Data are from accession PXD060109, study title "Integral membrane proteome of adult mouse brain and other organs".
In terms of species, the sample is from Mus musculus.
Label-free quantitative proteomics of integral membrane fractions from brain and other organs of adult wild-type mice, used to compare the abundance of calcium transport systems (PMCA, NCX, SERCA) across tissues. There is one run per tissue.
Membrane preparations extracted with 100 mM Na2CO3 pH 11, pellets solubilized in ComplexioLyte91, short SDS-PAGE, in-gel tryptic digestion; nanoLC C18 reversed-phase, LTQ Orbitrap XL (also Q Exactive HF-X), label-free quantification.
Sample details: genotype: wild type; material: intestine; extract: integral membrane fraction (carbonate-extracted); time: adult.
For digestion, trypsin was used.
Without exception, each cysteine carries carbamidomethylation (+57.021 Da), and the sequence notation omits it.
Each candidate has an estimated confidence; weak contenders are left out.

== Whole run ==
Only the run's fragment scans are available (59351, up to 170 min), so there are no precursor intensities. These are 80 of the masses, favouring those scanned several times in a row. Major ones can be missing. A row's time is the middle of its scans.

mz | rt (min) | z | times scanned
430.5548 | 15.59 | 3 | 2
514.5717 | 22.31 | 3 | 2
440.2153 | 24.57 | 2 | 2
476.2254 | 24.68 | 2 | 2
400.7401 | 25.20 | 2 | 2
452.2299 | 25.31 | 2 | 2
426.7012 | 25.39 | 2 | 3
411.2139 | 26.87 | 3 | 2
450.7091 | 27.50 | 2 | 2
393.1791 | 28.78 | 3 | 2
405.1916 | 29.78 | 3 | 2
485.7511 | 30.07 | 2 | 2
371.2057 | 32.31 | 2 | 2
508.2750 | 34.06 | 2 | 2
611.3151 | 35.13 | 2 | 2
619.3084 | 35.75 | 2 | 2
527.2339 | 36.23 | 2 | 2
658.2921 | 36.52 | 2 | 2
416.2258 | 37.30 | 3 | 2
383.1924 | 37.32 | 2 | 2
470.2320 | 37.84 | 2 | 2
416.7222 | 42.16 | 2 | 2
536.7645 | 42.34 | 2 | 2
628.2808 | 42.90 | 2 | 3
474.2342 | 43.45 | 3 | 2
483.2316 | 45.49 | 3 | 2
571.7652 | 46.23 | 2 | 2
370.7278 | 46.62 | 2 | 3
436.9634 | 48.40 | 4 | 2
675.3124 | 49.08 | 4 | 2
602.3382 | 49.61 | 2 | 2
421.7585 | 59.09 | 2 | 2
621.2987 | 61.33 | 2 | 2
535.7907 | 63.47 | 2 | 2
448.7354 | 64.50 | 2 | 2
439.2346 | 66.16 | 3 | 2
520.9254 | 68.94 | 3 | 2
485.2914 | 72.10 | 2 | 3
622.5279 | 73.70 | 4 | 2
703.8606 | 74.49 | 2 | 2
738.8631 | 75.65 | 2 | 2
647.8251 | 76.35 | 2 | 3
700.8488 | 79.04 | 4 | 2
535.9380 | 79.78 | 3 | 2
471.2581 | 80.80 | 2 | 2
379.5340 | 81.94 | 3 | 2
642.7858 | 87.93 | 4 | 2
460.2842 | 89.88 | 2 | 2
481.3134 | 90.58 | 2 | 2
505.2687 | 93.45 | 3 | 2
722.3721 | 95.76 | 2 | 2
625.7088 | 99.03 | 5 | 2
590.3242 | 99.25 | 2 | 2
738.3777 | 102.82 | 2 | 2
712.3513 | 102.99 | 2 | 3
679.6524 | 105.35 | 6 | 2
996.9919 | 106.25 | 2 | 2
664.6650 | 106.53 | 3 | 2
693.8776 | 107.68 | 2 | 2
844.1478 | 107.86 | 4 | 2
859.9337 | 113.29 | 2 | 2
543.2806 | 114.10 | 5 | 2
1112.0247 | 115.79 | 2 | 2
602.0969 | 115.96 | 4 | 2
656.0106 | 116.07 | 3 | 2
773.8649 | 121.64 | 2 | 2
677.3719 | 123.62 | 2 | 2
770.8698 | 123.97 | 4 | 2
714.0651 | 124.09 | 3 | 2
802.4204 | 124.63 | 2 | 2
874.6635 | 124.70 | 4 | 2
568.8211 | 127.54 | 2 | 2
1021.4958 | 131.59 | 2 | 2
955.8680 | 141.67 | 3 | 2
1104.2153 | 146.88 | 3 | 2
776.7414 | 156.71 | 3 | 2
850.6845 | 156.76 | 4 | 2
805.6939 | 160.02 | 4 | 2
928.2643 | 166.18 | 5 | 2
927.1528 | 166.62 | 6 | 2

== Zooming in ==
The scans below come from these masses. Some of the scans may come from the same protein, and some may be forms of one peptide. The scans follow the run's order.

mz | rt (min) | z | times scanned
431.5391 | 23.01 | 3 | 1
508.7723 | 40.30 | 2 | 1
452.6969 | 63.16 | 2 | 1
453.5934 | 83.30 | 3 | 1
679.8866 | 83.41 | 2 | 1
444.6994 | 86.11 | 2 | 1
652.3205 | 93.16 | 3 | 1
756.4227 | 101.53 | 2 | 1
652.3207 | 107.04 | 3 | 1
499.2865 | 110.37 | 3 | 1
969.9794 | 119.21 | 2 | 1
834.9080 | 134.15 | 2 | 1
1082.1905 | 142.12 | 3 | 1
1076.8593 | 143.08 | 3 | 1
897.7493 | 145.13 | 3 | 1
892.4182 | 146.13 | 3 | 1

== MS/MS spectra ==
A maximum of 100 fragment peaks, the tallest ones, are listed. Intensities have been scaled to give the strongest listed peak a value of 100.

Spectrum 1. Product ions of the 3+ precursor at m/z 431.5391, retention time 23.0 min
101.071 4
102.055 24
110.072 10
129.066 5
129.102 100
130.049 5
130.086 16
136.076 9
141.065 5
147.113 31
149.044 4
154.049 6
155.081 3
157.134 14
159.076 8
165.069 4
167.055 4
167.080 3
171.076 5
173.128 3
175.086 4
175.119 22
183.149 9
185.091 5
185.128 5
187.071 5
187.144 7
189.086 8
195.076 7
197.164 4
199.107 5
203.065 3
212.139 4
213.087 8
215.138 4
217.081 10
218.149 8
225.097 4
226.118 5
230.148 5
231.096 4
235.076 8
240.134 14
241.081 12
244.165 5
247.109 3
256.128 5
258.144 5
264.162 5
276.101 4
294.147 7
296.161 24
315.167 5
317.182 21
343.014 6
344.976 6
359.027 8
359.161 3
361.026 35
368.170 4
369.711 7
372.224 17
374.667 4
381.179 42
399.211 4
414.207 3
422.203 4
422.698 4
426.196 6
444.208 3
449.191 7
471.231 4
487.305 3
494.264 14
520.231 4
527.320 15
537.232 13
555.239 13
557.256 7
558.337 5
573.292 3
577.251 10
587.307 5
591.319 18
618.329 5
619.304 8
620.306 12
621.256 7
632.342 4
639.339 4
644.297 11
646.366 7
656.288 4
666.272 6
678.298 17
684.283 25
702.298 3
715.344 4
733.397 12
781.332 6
Peptide call: EEEKGEPISM(ox)K
Estimated confidence: 99%
Other contenders: none in contention
Peak identities: a1 = 102.055, y1-H2O = 129.102, y1-NH3 = 130.086, y1 = 147.113, y2-CH4SO = 230.148, a2 = 231.096, b2-H2O = 241.081, y5-CH4SO++ = 264.162, y2 = 294.147, y5++ = 296.161, internal EKG = 315.167, y3-CH4SO = 317.182, y3 = 381.179, internal EEKG = 444.208, y4 = 494.264, y5-CH4SO = 527.320, b5-H2O = 555.239, y5 = 591.319, b6-H2O = 684.283, b6 = 702.298, b7-H2O = 781.332

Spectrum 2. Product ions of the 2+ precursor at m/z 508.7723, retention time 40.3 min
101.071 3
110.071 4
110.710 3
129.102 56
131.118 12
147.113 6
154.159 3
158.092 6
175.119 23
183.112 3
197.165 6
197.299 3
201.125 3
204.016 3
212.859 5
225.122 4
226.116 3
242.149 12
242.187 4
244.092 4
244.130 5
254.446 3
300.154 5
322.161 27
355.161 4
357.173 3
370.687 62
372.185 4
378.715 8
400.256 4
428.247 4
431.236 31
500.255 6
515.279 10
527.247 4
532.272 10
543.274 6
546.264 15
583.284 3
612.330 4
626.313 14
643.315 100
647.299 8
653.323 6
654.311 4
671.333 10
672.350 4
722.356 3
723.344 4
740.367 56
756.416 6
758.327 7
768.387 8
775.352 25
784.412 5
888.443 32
Peptide call: KLQDEIDR
Estimated confidence: 99%
Other contenders: none in contention
Peak identities: immonium Q = 101.071, y1-NH3 = 158.092, y1 = 175.119, b2 = 242.187, precursor-NH3++ = 500.255, y4 = 532.272, y5 = 647.299, y6-NH3 = 758.327, y6 = 775.352, y7 = 888.443

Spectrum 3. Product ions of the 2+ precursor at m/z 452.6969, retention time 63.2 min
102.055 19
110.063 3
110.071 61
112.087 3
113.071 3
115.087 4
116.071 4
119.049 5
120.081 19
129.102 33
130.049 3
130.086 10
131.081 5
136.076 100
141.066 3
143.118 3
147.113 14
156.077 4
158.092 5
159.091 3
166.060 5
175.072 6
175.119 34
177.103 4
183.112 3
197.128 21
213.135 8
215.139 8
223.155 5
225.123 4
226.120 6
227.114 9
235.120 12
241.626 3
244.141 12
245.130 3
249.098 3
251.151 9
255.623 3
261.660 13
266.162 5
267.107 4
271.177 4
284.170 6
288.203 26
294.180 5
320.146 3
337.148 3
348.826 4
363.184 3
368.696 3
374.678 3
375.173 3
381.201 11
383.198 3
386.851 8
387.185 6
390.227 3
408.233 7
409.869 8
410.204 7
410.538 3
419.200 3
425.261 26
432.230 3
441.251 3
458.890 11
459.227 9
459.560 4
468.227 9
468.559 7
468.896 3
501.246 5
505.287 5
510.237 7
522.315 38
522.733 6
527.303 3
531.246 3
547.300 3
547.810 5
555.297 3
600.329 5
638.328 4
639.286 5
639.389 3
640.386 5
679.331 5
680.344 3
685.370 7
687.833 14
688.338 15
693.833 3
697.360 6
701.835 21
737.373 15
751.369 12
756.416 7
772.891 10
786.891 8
Peptide call: DSM(ox)NFFK
Estimated confidence: 90%
Other contenders: none in contention
Peak identities: immonium F = 120.081, y1-H2O = 129.102, y1-NH3 = 130.086, y1 = 147.113, a2 = 175.072, y2 = 294.180, y3 = 441.251, y4 = 555.297, y5-CH4SO = 638.328
Another precursor seems to contribute: SRHEEHERPPFVAYPHLR, charge 5, m/z 452.23; its peaks: y1 = 175.119, b2 = 244.141, y2 = 288.203, b3 = 381.201, y3 = 425.261, y4 = 522.315, b5 = 639.286, y6 = 756.416

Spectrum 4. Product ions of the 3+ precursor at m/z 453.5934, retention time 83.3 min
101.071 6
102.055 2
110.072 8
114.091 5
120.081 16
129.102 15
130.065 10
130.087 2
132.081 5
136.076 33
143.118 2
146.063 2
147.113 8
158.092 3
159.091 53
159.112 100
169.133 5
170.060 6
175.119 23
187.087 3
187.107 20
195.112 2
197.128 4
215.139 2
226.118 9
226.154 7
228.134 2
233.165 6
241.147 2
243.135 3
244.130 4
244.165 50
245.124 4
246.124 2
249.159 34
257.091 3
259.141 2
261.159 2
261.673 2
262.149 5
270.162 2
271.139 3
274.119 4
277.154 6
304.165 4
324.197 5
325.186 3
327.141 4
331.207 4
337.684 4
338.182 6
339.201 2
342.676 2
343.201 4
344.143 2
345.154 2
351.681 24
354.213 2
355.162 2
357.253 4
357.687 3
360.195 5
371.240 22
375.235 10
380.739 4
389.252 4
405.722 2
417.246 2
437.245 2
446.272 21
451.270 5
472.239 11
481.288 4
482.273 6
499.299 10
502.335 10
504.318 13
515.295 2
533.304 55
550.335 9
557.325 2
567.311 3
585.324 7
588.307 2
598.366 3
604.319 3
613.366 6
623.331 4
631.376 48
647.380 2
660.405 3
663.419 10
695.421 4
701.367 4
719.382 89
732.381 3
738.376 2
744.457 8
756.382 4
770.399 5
Peptide call: KDVEINGVFIPK
Estimated confidence: 90%
Other contenders: none in contention
Peak identities: immonium E = 102.055, immonium F = 120.081, y1-H2O = 129.102, y1-NH3 = 130.087, y1 = 147.113, b2-H2O = 226.118, y2-H2O = 226.154, b2 = 244.130, y2 = 244.165, b3-H2O = 325.186, b3 = 343.201, y3 = 357.253, b4 = 472.239, y4 = 504.318, a5 = 557.325, b5-H2O = 567.311, b5 = 585.324, y6 = 660.405, b7-H2O = 738.376, b7 = 756.382
Another precursor seems to contribute: ISHLVLPVQPVR, charge 3, m/z 453.28; its peaks: y1 = 175.119, b3 = 338.182, y3 = 371.240, b4 = 451.270, y4 = 499.299, b5 = 550.335, y5 = 598.366, b6 = 663.419, y6 = 695.421

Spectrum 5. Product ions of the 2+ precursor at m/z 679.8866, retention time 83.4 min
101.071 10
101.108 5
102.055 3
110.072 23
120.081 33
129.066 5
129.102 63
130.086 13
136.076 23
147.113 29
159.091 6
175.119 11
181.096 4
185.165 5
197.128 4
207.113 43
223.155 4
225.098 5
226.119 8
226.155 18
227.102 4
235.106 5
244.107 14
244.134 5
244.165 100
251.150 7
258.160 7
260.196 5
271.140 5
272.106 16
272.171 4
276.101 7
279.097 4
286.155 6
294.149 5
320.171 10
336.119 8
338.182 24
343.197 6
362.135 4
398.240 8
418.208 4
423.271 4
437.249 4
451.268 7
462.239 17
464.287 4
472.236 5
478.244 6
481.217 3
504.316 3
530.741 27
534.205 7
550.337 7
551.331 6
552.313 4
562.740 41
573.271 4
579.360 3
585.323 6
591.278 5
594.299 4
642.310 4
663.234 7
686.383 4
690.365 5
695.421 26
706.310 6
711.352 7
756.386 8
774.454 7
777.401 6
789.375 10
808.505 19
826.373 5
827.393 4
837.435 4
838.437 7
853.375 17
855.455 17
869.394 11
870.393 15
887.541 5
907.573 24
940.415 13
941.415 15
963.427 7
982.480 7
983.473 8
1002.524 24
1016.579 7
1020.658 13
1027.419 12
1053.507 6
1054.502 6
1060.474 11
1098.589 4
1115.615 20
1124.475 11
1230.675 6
Same neutral mass as scan 4, at another charge and at about the same time. Shared peaks include that scan's b3, b4, b5, b7, y1, y2 and y4.
Peptide call: KDVEINGVFIPK
Estimated confidence: 99%
Other contenders: none in contention
Peak identities: a1 = 101.108, immonium E = 102.055, immonium F = 120.081, y1-H2O = 129.102, y1-NH3 = 130.086, y1 = 147.113, b2-H2O = 226.119, y2-H2O = 226.155, b2-NH3 = 227.102, y2 = 244.165, internal NGV = 271.140, b3 = 343.197, internal NGVF = 418.208, b4 = 472.236, y4 = 504.316, b5 = 585.323, b7 = 756.386, y7 = 774.454, b8-H2O = 837.435, b8-NH3 = 838.437, b8 = 855.455, y8 = 887.541, b9 = 1002.524, y9 = 1016.579, b10-NH3 = 1098.589, b10 = 1115.615, y11 = 1230.675
Another precursor seems to contribute: GAM(ox)ITHQNIINDCSGFIK, charge 3, m/z 679.00; its peaks: b2 = 129.066, y2 = 260.196, b3 = 276.101, y4 = 464.287, y6 = 711.352, y7 = 826.373, b8 = 869.394, y8 = 940.415, b9 = 982.480, y9 = 1053.507

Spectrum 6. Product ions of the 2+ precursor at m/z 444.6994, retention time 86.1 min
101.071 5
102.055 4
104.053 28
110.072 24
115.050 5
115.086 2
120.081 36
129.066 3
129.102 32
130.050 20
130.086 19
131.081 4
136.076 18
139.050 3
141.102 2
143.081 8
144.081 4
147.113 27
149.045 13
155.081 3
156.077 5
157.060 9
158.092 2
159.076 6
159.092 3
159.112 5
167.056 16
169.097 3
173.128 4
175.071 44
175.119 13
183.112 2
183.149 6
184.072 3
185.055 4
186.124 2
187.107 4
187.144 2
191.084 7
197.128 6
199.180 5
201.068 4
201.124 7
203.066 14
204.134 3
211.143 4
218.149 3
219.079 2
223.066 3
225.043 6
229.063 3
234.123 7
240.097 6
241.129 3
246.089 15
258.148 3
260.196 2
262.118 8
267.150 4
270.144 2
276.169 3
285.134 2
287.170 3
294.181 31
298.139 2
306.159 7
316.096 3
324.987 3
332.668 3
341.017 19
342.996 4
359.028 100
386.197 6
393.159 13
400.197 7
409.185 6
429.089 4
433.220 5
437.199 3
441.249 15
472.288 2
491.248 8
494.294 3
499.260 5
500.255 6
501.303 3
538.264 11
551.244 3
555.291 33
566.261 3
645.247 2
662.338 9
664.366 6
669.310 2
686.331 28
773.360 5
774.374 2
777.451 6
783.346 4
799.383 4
Relative to scan 3, this peptide measures about 16.00 Da lighter. Recurring here: that scan's y1, y2, y3 and y4.
Peptide call: DSMNFFK
Estimated confidence: 99%
Other contenders: none in contention
Peak identities: immonium M = 104.053, immonium F = 120.081, y1-H2O = 129.102, y1-NH3 = 130.086, y1 = 147.113, a2 = 175.071, b2-H2O = 185.055, b2 = 203.066, y2-H2O = 276.169, y2 = 294.181, b3-H2O = 316.096, internal MNF = 393.159, internal NFF = 409.185, y3 = 441.249, y4-NH3 = 538.264, y4 = 555.291, y5-NH3 = 669.310, y5 = 686.331, y6 = 773.360
Another precursor seems to contribute: NRLDYHISVQNMMR, charge 4, m/z 444.97; its peaks: y1 = 175.119, y2 = 306.159, y3 = 437.199, b4 = 499.260, y4 = 551.244, b6 = 799.383

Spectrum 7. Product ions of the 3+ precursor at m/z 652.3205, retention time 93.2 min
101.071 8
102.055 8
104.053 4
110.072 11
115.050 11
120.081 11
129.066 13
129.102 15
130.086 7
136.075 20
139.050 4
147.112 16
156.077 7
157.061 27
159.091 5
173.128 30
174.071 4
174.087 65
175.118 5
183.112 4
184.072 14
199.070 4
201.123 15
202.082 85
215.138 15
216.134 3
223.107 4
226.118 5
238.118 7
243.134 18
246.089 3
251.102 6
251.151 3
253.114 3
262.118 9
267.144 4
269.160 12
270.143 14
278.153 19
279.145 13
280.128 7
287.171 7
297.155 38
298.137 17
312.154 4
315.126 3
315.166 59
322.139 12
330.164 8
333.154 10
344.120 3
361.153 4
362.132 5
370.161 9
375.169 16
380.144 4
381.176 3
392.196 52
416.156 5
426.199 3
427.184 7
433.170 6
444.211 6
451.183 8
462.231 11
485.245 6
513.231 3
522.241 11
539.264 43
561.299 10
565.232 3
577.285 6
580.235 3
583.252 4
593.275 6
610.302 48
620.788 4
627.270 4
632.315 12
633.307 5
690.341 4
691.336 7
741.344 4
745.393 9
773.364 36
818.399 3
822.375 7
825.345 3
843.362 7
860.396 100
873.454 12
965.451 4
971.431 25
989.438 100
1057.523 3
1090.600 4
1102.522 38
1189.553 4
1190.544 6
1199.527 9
Peptide call: NRVDFLQLM(ox)MNTQNSK
Estimated confidence: 90%
Other contenders: none in contention
Peak identities: immonium Q = 101.071, immonium M = 104.053, immonium F = 120.081, y1-H2O = 129.102, y1-NH3 = 130.086, y1 = 147.112, y2-H2O = 216.134, b4 = 485.245, b5 = 632.315, y6 = 691.336, b6 = 745.393, y7 = 822.375, b7 = 873.454
Another precursor seems to contribute: HYDVHSLYGWSQTRPTYEAM(ox)QEVTGER, charge 5, m/z 652.10; its peaks: y1 = 175.118, b3 = 416.156, y4 = 462.231, y5 = 561.299, y6 = 690.341, y7 = 818.399

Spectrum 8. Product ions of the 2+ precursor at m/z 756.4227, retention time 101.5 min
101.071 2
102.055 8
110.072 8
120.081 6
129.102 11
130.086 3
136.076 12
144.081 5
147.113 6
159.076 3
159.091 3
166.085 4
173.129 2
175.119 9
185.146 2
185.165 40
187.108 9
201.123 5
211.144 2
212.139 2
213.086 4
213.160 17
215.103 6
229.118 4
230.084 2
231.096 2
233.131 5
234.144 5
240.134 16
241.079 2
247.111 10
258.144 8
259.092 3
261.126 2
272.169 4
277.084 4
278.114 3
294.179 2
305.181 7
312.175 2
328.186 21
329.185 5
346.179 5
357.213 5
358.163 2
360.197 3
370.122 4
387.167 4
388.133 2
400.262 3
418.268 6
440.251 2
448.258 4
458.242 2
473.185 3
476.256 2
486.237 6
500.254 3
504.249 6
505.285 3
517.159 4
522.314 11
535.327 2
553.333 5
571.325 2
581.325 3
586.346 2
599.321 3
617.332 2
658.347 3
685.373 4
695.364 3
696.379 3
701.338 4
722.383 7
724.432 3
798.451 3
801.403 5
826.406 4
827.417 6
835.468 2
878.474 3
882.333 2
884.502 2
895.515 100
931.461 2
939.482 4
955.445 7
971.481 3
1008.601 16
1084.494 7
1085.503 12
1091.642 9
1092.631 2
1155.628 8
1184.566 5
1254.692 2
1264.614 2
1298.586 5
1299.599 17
Peptide call: GTVVM(ox)IPIYPLHR
Estimated confidence: 99%
Other contenders: none in contention
Peak identities: immonium H = 110.072, immonium Y = 136.076, b2 = 159.076, y1 = 175.119, b3-H2O = 240.134, b3 = 258.144, y2 = 312.175, internal VVM(ox) = 346.179, b4 = 357.213, internal VM(ox)I = 360.197, b5-CH4SO = 440.251, y7++ = 448.258, a5 = 476.256, b5-H2O = 486.237, b5 = 504.249, y4-NH3 = 505.285, y4 = 522.314, b6-CH4SO = 553.333, b6-H2O = 599.321, b6 = 617.332, y5 = 685.373, b7-H2O = 696.379, y6 = 798.451, y7-NH3 = 878.474, y7 = 895.515, y8 = 1008.601, y9 = 1155.628, y10 = 1254.692
Another precursor seems to contribute: LVDVEEMNYLASK, charge 2, m/z 755.88; its peaks: y1 = 147.113, b2 = 213.160, y2 = 234.144, y3 = 305.181, b3 = 328.186, y4 = 418.268, y5 = 581.325, y7 = 826.406, y9 = 1084.494, y11 = 1298.586

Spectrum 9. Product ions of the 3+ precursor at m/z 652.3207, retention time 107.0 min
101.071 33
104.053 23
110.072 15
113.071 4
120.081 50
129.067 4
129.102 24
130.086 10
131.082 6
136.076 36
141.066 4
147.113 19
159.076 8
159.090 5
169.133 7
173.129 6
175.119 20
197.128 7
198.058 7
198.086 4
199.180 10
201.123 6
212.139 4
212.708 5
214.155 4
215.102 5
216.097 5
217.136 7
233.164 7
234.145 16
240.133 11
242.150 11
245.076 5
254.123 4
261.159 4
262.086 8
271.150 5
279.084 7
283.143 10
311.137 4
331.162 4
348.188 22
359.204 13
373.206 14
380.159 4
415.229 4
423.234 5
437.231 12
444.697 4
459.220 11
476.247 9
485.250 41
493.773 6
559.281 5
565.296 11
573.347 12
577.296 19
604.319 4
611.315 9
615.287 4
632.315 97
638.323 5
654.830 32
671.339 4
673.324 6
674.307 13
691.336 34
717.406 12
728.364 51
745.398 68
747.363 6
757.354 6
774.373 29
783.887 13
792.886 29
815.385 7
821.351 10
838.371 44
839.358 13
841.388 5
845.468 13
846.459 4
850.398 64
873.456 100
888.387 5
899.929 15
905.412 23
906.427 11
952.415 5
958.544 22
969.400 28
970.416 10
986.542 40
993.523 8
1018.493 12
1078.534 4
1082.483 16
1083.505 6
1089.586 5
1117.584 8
The same precursor as scan 7, but 14 min later. A modification may sit on another residue here, which would move the fragments between the two sites. Recurring here: that scan's b4, b5, b6, b7, y1 and y6.
Peptide call: NRVDFLQLMM(ox)NTQNSK
Estimated confidence: 99%
Other contenders: none in contention
Peak identities: immonium Q = 101.071, immonium M = 104.053, immonium F = 120.081, y1-H2O = 129.102, y1-NH3 = 130.086, y1 = 147.113, internal NT-H2O = 198.086, internal LQ-CO = 214.155, internal VD = 215.102, internal NT = 216.097, internal FL-CO = 233.164, y2 = 234.145, internal LQ = 242.150, b2-NH3 = 254.123, internal FL = 261.159, internal M(ox)N = 262.086, b2 = 271.150, internal MM(ox) = 279.084, y3-NH3 = 331.162, y3 = 348.188, b6++ = 373.206, b7++ = 437.231, y4-NH3 = 459.220, y4 = 476.247, b4 = 485.250, b8++ = 493.773, y5-H2O = 559.281, y5 = 577.296, a5 = 604.319, b5-NH3 = 615.287, b5 = 632.315, y6-H2O = 673.324, y6-NH3 = 674.307, y6 = 691.336, a6 = 717.406, b6-NH3 = 728.364, b6 = 745.398, y7-CH4SO = 774.373, y7-NH3 = 821.351, y7 = 838.371, a7 = 845.468, b7 = 873.456, y8-CH4SO = 905.412, a8 = 958.544, y8 = 969.400, b8 = 986.542, y9-CH4SO = 1018.493, y9 = 1082.483, a9 = 1089.586, b9 = 1117.584

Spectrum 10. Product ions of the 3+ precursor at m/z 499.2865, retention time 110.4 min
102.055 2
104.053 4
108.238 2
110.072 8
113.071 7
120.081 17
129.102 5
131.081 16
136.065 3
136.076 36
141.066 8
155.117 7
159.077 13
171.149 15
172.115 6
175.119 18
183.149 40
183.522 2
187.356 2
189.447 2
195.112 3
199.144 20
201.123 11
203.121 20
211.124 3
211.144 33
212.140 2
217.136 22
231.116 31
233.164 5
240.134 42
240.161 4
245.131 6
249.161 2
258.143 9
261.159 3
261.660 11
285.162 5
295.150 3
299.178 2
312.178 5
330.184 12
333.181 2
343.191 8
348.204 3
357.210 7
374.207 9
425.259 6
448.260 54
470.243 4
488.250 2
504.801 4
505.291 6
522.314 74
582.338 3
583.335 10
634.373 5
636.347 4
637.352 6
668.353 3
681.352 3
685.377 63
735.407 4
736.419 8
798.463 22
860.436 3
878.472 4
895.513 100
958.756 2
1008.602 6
Relative to scan 8, this peptide measures about 15.99 Da lighter. The peaks in common include that scan's y1, y2, y4, y5, y6, y7, y7++ and y8. Shifted by that mass: scan 8's b5 to 488.250.
Peptide call: GTVVMIPIYPLHR
Estimated confidence: 99%
Other contenders: none in contention
Peak identities: immonium M = 104.053, immonium H = 110.072, a2 = 131.081, immonium Y = 136.076, b2-H2O = 141.066, b2 = 159.077, internal VV-CO = 171.149, y1 = 175.119, internal IP-CO = 183.149, internal VV = 199.144, internal TV = 201.123, internal VM-CO = 203.121, internal IP = 211.144, internal MI-CO = 217.136, internal VM = 231.116, b3-H2O = 240.134, internal MI = 245.131, b3 = 258.143, y4++ = 261.660, y2-NH3 = 295.150, y2 = 312.178, internal VVM = 330.184, y5++ = 343.191, internal PLH = 348.204, b4 = 357.210, internal PIY = 374.207, y3 = 425.259, y7++ = 448.260, b5-H2O = 470.243, b5 = 488.250, y8++ = 504.801, y4-NH3 = 505.291, y4 = 522.314, b6-H2O = 583.335, y5-NH3 = 668.353, y5 = 685.377, y6 = 798.463, y7-NH3 = 878.472, y7 = 895.513, y8 = 1008.602

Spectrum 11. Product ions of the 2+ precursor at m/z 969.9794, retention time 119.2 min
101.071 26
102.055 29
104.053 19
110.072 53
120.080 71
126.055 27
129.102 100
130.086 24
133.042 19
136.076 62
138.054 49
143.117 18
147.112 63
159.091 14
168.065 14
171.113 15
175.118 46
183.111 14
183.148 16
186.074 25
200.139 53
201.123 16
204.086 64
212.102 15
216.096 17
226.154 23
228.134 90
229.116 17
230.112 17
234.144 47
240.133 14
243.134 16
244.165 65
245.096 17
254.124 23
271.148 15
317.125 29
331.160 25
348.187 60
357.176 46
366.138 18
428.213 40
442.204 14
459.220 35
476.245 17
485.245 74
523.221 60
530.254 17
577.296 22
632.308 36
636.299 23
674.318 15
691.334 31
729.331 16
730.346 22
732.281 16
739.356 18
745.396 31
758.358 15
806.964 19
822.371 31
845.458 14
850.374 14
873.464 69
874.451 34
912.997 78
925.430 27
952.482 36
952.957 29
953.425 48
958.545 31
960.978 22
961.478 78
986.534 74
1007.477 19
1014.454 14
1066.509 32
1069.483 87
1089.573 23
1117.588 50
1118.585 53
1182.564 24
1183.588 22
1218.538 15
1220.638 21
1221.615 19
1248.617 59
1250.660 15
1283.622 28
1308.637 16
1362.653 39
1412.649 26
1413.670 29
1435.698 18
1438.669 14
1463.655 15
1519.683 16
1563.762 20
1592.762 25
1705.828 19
Compared with scan 7, the neutral mass is about 16.00 Da lighter. Recurring here: that scan's b4, b5, b6, b7, y1, y6 and y7.
Peptide call: NRVDFLQLMMNTQNSK
Estimated confidence: 99%
Other contenders: none in contention
Peak identities: immonium Q = 101.071, immonium M = 104.053, immonium F = 120.080, y1-H2O = 129.102, y1-NH3 = 130.086, y1 = 147.112, y2 = 234.144, b2-NH3 = 254.124, b2 = 271.148, y3-NH3 = 331.160, y3 = 348.187, y4-NH3 = 459.220, y4 = 476.245, b4 = 485.245, y5 = 577.296, b5 = 632.308, y6-NH3 = 674.318, y6 = 691.334, b6 = 745.396, y7 = 822.371, a7 = 845.458, b7 = 873.464, y8 = 953.425, a8 = 958.545, precursor-H2O++ = 960.978, precursor-NH3++ = 961.478, b8 = 986.534, y9 = 1066.509, b9 = 1117.588, b9 iso1 = 1118.585, b10 = 1248.617, b11 = 1362.653, b14 = 1705.828

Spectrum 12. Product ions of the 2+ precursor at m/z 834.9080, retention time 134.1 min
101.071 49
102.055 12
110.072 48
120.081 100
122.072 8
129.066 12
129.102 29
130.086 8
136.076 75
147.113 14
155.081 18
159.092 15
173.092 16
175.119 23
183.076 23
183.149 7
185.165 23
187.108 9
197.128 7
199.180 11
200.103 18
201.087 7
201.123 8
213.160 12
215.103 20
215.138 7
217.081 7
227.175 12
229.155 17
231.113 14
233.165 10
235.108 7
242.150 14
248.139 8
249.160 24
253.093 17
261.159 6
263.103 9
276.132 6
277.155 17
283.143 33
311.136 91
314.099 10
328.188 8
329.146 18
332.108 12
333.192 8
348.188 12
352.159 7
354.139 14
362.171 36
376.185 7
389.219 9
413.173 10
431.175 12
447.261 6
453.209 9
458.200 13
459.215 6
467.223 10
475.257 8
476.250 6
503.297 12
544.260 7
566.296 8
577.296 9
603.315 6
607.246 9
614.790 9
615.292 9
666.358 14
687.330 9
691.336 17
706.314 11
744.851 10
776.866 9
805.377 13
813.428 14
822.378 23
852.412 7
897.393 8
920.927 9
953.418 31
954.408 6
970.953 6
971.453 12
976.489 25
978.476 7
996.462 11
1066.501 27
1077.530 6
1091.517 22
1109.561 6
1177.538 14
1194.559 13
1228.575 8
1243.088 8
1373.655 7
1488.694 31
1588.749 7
Compared with scan 11, this peptide measures about 270.14 Da lighter. The peaks in common include scan 11's y1, y3, y4, y5, y6, y7, y8 and y9. Moved by the same mass: scan 11's b4 to 215.103 (b2 here), b5 to 362.171 (b3 here), b6 to 475.257 (b4 here), b7 to 603.315 (b5 here), b10 to 978.476 (b8 here).
Peptide call: VDFLQLMMNTQNSK
Estimated confidence: 99%
Other contenders: none in contention
Peak identities: immonium Q = 101.071, immonium F = 120.081, y1-H2O = 129.102, y1-NH3 = 130.086, y1 = 147.113, a2 = 187.108, b2 = 215.103, y3 = 348.188, b3 = 362.171, internal DFL = 376.185, internal FLQ = 389.219, a4 = 447.261, internal NTQN = 458.200, y4-NH3 = 459.215, b4 = 475.257, y4 = 476.250, y5 = 577.296, b5 = 603.315, y6 = 691.336, y13-NH3++ = 776.866, y7 = 822.378, y8 = 953.418, b8 = 978.476, y9 = 1066.501, y10-NH3 = 1177.538, y10 = 1194.559

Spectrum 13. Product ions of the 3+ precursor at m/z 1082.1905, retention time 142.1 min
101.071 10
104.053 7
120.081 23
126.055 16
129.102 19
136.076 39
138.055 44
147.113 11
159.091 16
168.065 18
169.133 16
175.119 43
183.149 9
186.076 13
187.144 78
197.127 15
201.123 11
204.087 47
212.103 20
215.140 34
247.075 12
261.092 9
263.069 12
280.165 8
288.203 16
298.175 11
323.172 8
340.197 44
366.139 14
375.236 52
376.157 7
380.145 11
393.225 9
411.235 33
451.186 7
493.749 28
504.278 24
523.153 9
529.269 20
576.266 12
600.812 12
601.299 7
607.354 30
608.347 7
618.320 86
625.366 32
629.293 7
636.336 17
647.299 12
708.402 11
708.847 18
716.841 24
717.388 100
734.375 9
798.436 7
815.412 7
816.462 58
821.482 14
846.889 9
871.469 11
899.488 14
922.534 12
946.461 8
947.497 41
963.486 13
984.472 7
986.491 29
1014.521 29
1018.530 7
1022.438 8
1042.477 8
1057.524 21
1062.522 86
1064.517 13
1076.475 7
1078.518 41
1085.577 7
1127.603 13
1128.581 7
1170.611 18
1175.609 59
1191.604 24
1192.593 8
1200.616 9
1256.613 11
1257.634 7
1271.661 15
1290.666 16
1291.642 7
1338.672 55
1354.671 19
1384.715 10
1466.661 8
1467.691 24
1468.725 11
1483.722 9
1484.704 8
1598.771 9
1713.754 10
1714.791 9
Peptide call: TLPNKAPVTYDALM(ox)DMEYLDMVVNESLR
Estimated confidence: 70%
Other contenders: TLPNKAPVTYDALMDM(ox)EYLDMVVNESLR (prob. 25%)
The fragments leave the site open.
Peak identities for the first candidate: immonium M = 104.053, immonium Y = 136.076, y1 = 175.119, a2 = 187.144, b2-H2O = 197.127, internal VT = 201.123, internal PN = 212.103, b2 = 215.140, internal DM = 247.075, internal ME = 261.092, internal M(ox)D = 263.069, internal PVT-H2O = 280.165, y2 = 288.203, internal PVT = 298.175, internal PNK = 340.197, y3 = 375.236, internal TYD = 380.145, internal PNKA = 411.235, y4 = 504.278, internal M(ox)DME = 523.153, internal PVTYD = 576.266, b11++ = 600.812, y5-NH3 = 601.299, b6-H2O = 607.354, b6-NH3 = 608.347, y5 = 618.320, b6 = 625.366, b12++ = 636.336, internal PVTYDA = 647.299, y6 = 717.388, y7-H2O = 798.436, y7 = 816.462, b8 = 821.482, b9 = 922.534, y8 = 947.497, y9 = 1062.522, y10 = 1175.609, b11 = 1200.616, b12 = 1271.661, y11 = 1338.672, y13 = 1598.771

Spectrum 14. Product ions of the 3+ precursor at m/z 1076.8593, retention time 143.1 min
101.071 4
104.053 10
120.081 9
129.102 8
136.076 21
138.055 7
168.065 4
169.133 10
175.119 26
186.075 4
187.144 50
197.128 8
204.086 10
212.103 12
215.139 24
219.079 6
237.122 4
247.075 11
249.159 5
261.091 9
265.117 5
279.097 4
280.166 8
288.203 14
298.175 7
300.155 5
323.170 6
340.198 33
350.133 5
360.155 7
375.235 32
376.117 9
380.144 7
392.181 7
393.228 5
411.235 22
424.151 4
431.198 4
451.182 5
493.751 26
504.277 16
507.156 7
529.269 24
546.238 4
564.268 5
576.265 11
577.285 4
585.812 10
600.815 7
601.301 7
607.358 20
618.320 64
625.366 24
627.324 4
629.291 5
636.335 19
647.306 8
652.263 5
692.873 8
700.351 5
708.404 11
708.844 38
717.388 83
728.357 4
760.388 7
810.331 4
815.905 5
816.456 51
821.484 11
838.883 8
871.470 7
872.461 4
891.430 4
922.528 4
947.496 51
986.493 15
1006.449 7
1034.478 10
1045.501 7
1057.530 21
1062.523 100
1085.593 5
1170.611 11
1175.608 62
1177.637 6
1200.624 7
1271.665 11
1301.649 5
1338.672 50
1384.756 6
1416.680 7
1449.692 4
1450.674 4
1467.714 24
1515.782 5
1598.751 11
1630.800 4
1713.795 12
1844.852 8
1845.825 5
Peptide call: TLPNKAPVTYDALMDMEYLDMVVNESLR
Estimated confidence: 99%
Other contenders: none in contention
Peak identities: immonium M = 104.053, immonium Y = 136.076, y1 = 175.119, a2 = 187.144, b2-H2O = 197.128, internal PN = 212.103, b2 = 215.139, internal MD-CO = 219.079, internal TY-CO = 237.122, internal MD = 247.075, internal ME = 261.091, internal TY = 265.117, internal YD = 279.097, internal PVT-H2O = 280.166, y2 = 288.203, internal PVT = 298.175, internal DAL = 300.155, internal PNK = 340.198, internal YDA = 350.133, y3 = 375.235, internal DME = 376.117, internal TYD = 380.144, internal YLD = 392.181, internal PNKA = 411.235, internal MEY = 424.151, internal DALM = 431.198, internal TYDA = 451.182, y4 = 504.277, internal MDME = 507.156, internal PVTYD = 576.265, b11++ = 600.815, b6-H2O = 607.358, y5 = 618.320, b6 = 625.366, b12-H2O++ = 627.324, b12++ = 636.335, internal PVTYDA = 647.306, b13++ = 692.873, y6 = 717.388, b15++ = 815.905, y7 = 816.456, b8 = 821.484, b9 = 922.528, y8 = 947.496, y9-NH3 = 1045.501, y9 = 1062.523, b10 = 1085.593, y10 = 1175.608, b11 = 1200.624, b12 = 1271.665, y11 = 1338.672, b13 = 1384.756, y12-H2O = 1449.692, y12-NH3 = 1450.674, y12 = 1467.714, b14 = 1515.782, y13 = 1598.751, b15 = 1630.800

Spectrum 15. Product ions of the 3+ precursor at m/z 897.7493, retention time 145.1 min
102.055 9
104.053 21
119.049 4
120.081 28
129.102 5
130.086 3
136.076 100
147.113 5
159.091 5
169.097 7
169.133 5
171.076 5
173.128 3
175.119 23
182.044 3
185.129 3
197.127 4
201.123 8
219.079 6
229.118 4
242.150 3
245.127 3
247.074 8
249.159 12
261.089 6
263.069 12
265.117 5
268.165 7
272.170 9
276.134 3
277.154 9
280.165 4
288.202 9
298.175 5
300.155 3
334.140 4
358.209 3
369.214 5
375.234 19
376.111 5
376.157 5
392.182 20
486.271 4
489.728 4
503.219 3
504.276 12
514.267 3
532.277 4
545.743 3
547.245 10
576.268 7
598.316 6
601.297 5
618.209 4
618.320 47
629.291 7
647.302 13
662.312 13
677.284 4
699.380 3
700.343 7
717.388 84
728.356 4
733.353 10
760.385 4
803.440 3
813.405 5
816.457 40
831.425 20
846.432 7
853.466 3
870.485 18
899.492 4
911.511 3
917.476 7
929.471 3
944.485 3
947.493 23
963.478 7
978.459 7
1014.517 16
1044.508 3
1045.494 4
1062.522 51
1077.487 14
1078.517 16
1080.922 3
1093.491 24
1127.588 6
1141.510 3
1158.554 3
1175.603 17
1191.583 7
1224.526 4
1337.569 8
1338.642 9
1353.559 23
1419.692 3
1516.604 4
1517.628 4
Relative to scan 14, this peptide measures about 537.33 Da lighter. Recurring here: that scan's y3, y4, y5, y6, y7, y8, y9 and y10. Shifted by that mass: scan 14's b14 to 978.459 (b9 here), b15 to 1093.491 (b10 here).
Peptide call: APVTYDALM(ox)DMEYLDMVVNESLR
Estimated confidence: 95%
Other contenders: none in contention
Peak identities: immonium E = 102.055, immonium M = 104.053, immonium Y = 136.076, b2 = 169.097, internal PV-CO = 169.133, internal VT-CO = 173.128, y1 = 175.119, internal AL = 185.129, internal PV = 197.127, internal VT = 201.123, internal DM-CO = 219.079, internal LD = 229.118, internal DM = 247.074, internal YL-CO = 249.159, internal ME = 261.089, internal M(ox)D = 263.069, internal TY = 265.117, b3 = 268.165, internal YL = 277.154, internal PVT-H2O = 280.165, y2 = 288.202, internal PVT = 298.175, internal DAL = 300.155, y3-NH3 = 358.209, b4 = 369.214, y3 = 375.234, internal YLD = 392.182, y4-H2O = 486.271, y4 = 504.276, b5-H2O = 514.267, b5 = 532.277, internal PVTYD = 576.268, y5-NH3 = 601.297, y5 = 618.320, b6-H2O = 629.291, b6 = 647.302, y6-H2O = 699.380, y6 = 717.388, b8-H2O = 813.405, y7 = 816.457, b8 = 831.425, y8 = 947.493, b9 = 978.459, y9-H2O = 1044.508, y9-NH3 = 1045.494, y9 = 1062.522, b10 = 1093.491, y10 = 1175.603, b11 = 1224.526, b12 = 1353.559

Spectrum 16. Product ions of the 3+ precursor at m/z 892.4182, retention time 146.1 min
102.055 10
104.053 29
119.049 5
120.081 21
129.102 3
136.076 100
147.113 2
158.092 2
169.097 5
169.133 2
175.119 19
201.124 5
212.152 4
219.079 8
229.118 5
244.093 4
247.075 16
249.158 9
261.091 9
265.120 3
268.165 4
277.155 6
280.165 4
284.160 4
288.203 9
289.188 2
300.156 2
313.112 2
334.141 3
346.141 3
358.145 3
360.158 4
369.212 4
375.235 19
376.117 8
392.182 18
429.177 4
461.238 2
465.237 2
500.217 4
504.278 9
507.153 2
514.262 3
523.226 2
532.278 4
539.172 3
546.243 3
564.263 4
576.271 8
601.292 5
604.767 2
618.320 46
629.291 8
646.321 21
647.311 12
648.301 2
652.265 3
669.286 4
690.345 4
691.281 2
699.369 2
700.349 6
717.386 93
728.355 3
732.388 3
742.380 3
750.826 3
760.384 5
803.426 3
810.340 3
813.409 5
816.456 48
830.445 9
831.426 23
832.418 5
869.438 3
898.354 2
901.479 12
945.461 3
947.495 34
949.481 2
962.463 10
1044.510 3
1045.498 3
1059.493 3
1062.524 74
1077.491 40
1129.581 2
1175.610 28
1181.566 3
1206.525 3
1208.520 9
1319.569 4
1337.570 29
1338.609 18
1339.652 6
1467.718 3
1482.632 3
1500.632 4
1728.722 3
Against scan 15, this peptide measures about 15.99 Da lighter. Shared peaks include scan 15's y3, y4, y5, y6, y7, y8, y9 and y10. Moved by the same mass: scan 15's b9 to 962.463, b10 to 1077.491, b11 to 1208.520, b12 to 1337.570.
Peptide call: APVTYDALMDMEYLDMVVNESLR
Estimated confidence: 90%
Other contenders: APVTYDLAMDMEYLDMVVNESLR (prob. 10%)
The order of two neighbouring residues is in doubt.
Peak identities for the first candidate: immonium E = 102.055, immonium M = 104.053, immonium Y = 136.076, y1-NH3 = 158.092, b2 = 169.097, y1 = 175.119, internal VT = 201.124, internal MD-CO = 219.079, internal LD = 229.118, internal NE = 244.093, internal MD = 247.075, internal YL-CO = 249.158, internal ME = 261.091, internal TY = 265.120, b3 = 268.165, internal YL = 277.155, y2 = 288.203, internal DAL = 300.156, internal DMV = 346.141, internal LMD = 360.158, b4 = 369.212, y3 = 375.235, internal DME = 376.117, internal YLD = 392.182, internal PVTY = 461.238, y4 = 504.278, internal MDME = 507.153, b5-H2O = 514.262, b5 = 532.278, y5-NH3 = 601.292, y5 = 618.320, b6-H2O = 629.291, b6 = 647.311, y6-H2O = 699.369, y6 = 717.386, a8 = 803.426, b8-H2O = 813.409, y7 = 816.456, b8 = 831.426, y8 = 947.495, b9 = 962.463, y9-H2O = 1044.510, y9-NH3 = 1045.498, b10-H2O = 1059.493, y9 = 1062.524, b10 = 1077.491, y10 = 1175.610, b11 = 1208.520, b12-H2O = 1319.569, b12 = 1337.570, y12 = 1467.718, b13-H2O = 1482.632, b13 = 1500.632
Another precursor seems to contribute: TSLYLASSASAEFFADIALAPMEAAK, charge 3, m/z 892.45; its peaks: y1 = 147.113, y3 = 289.188, b4 = 465.237, y6 = 646.321, y8 = 830.445, y9 = 901.479, b12 = 1181.566

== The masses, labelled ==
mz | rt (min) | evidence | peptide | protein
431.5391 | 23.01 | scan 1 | EEEKGEPISM(ox)K | Cyp3a25
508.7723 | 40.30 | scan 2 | KLQDEIDR | Cyp3a25
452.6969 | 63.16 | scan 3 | DSM(ox)NFFK | Cyp3a25
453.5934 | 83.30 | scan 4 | KDVEINGVFIPK | Cyp3a25
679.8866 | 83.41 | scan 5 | KDVEINGVFIPK | Cyp3a25
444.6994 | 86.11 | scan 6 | DSMNFFK | Cyp3a25
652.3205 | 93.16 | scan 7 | NRVDFLQLM(ox)MNTQNSK | Cyp3a25
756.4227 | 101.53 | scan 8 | GTVVM(ox)IPIYPLHR | Cyp3a25
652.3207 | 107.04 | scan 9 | NRVDFLQLMM(ox)NTQNSK | Cyp3a25
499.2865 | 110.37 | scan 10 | GTVVMIPIYPLHR | Cyp3a25
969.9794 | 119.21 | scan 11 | NRVDFLQLMMNTQNSK | Cyp3a25
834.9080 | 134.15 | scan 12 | VDFLQLMMNTQNSK | Cyp3a25
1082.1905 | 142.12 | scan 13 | TLPNKAPVTYDALM(ox)DMEYLDMVVNESLR (site uncertain) | Cyp3a25
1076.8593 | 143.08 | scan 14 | TLPNKAPVTYDALMDMEYLDMVVNESLR | Cyp3a25
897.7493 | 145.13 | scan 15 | APVTYDALM(ox)DMEYLDMVVNESLR | Cyp3a25
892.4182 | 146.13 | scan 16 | APVTYDALMDMEYLDMVVNESLR | Cyp3a25

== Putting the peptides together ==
- Scans 1, 2, 3, 4, 5, 6, 7, 8, 9, 10, 11, 12, 13, 14, 15 and 16: 9 peptides of Cytochrome P450 3A25 (Cyp3a25, O09158). These scans cover residues 163-173, 244-250, 267-282, 330-365 and 379-403 of its 503 residues.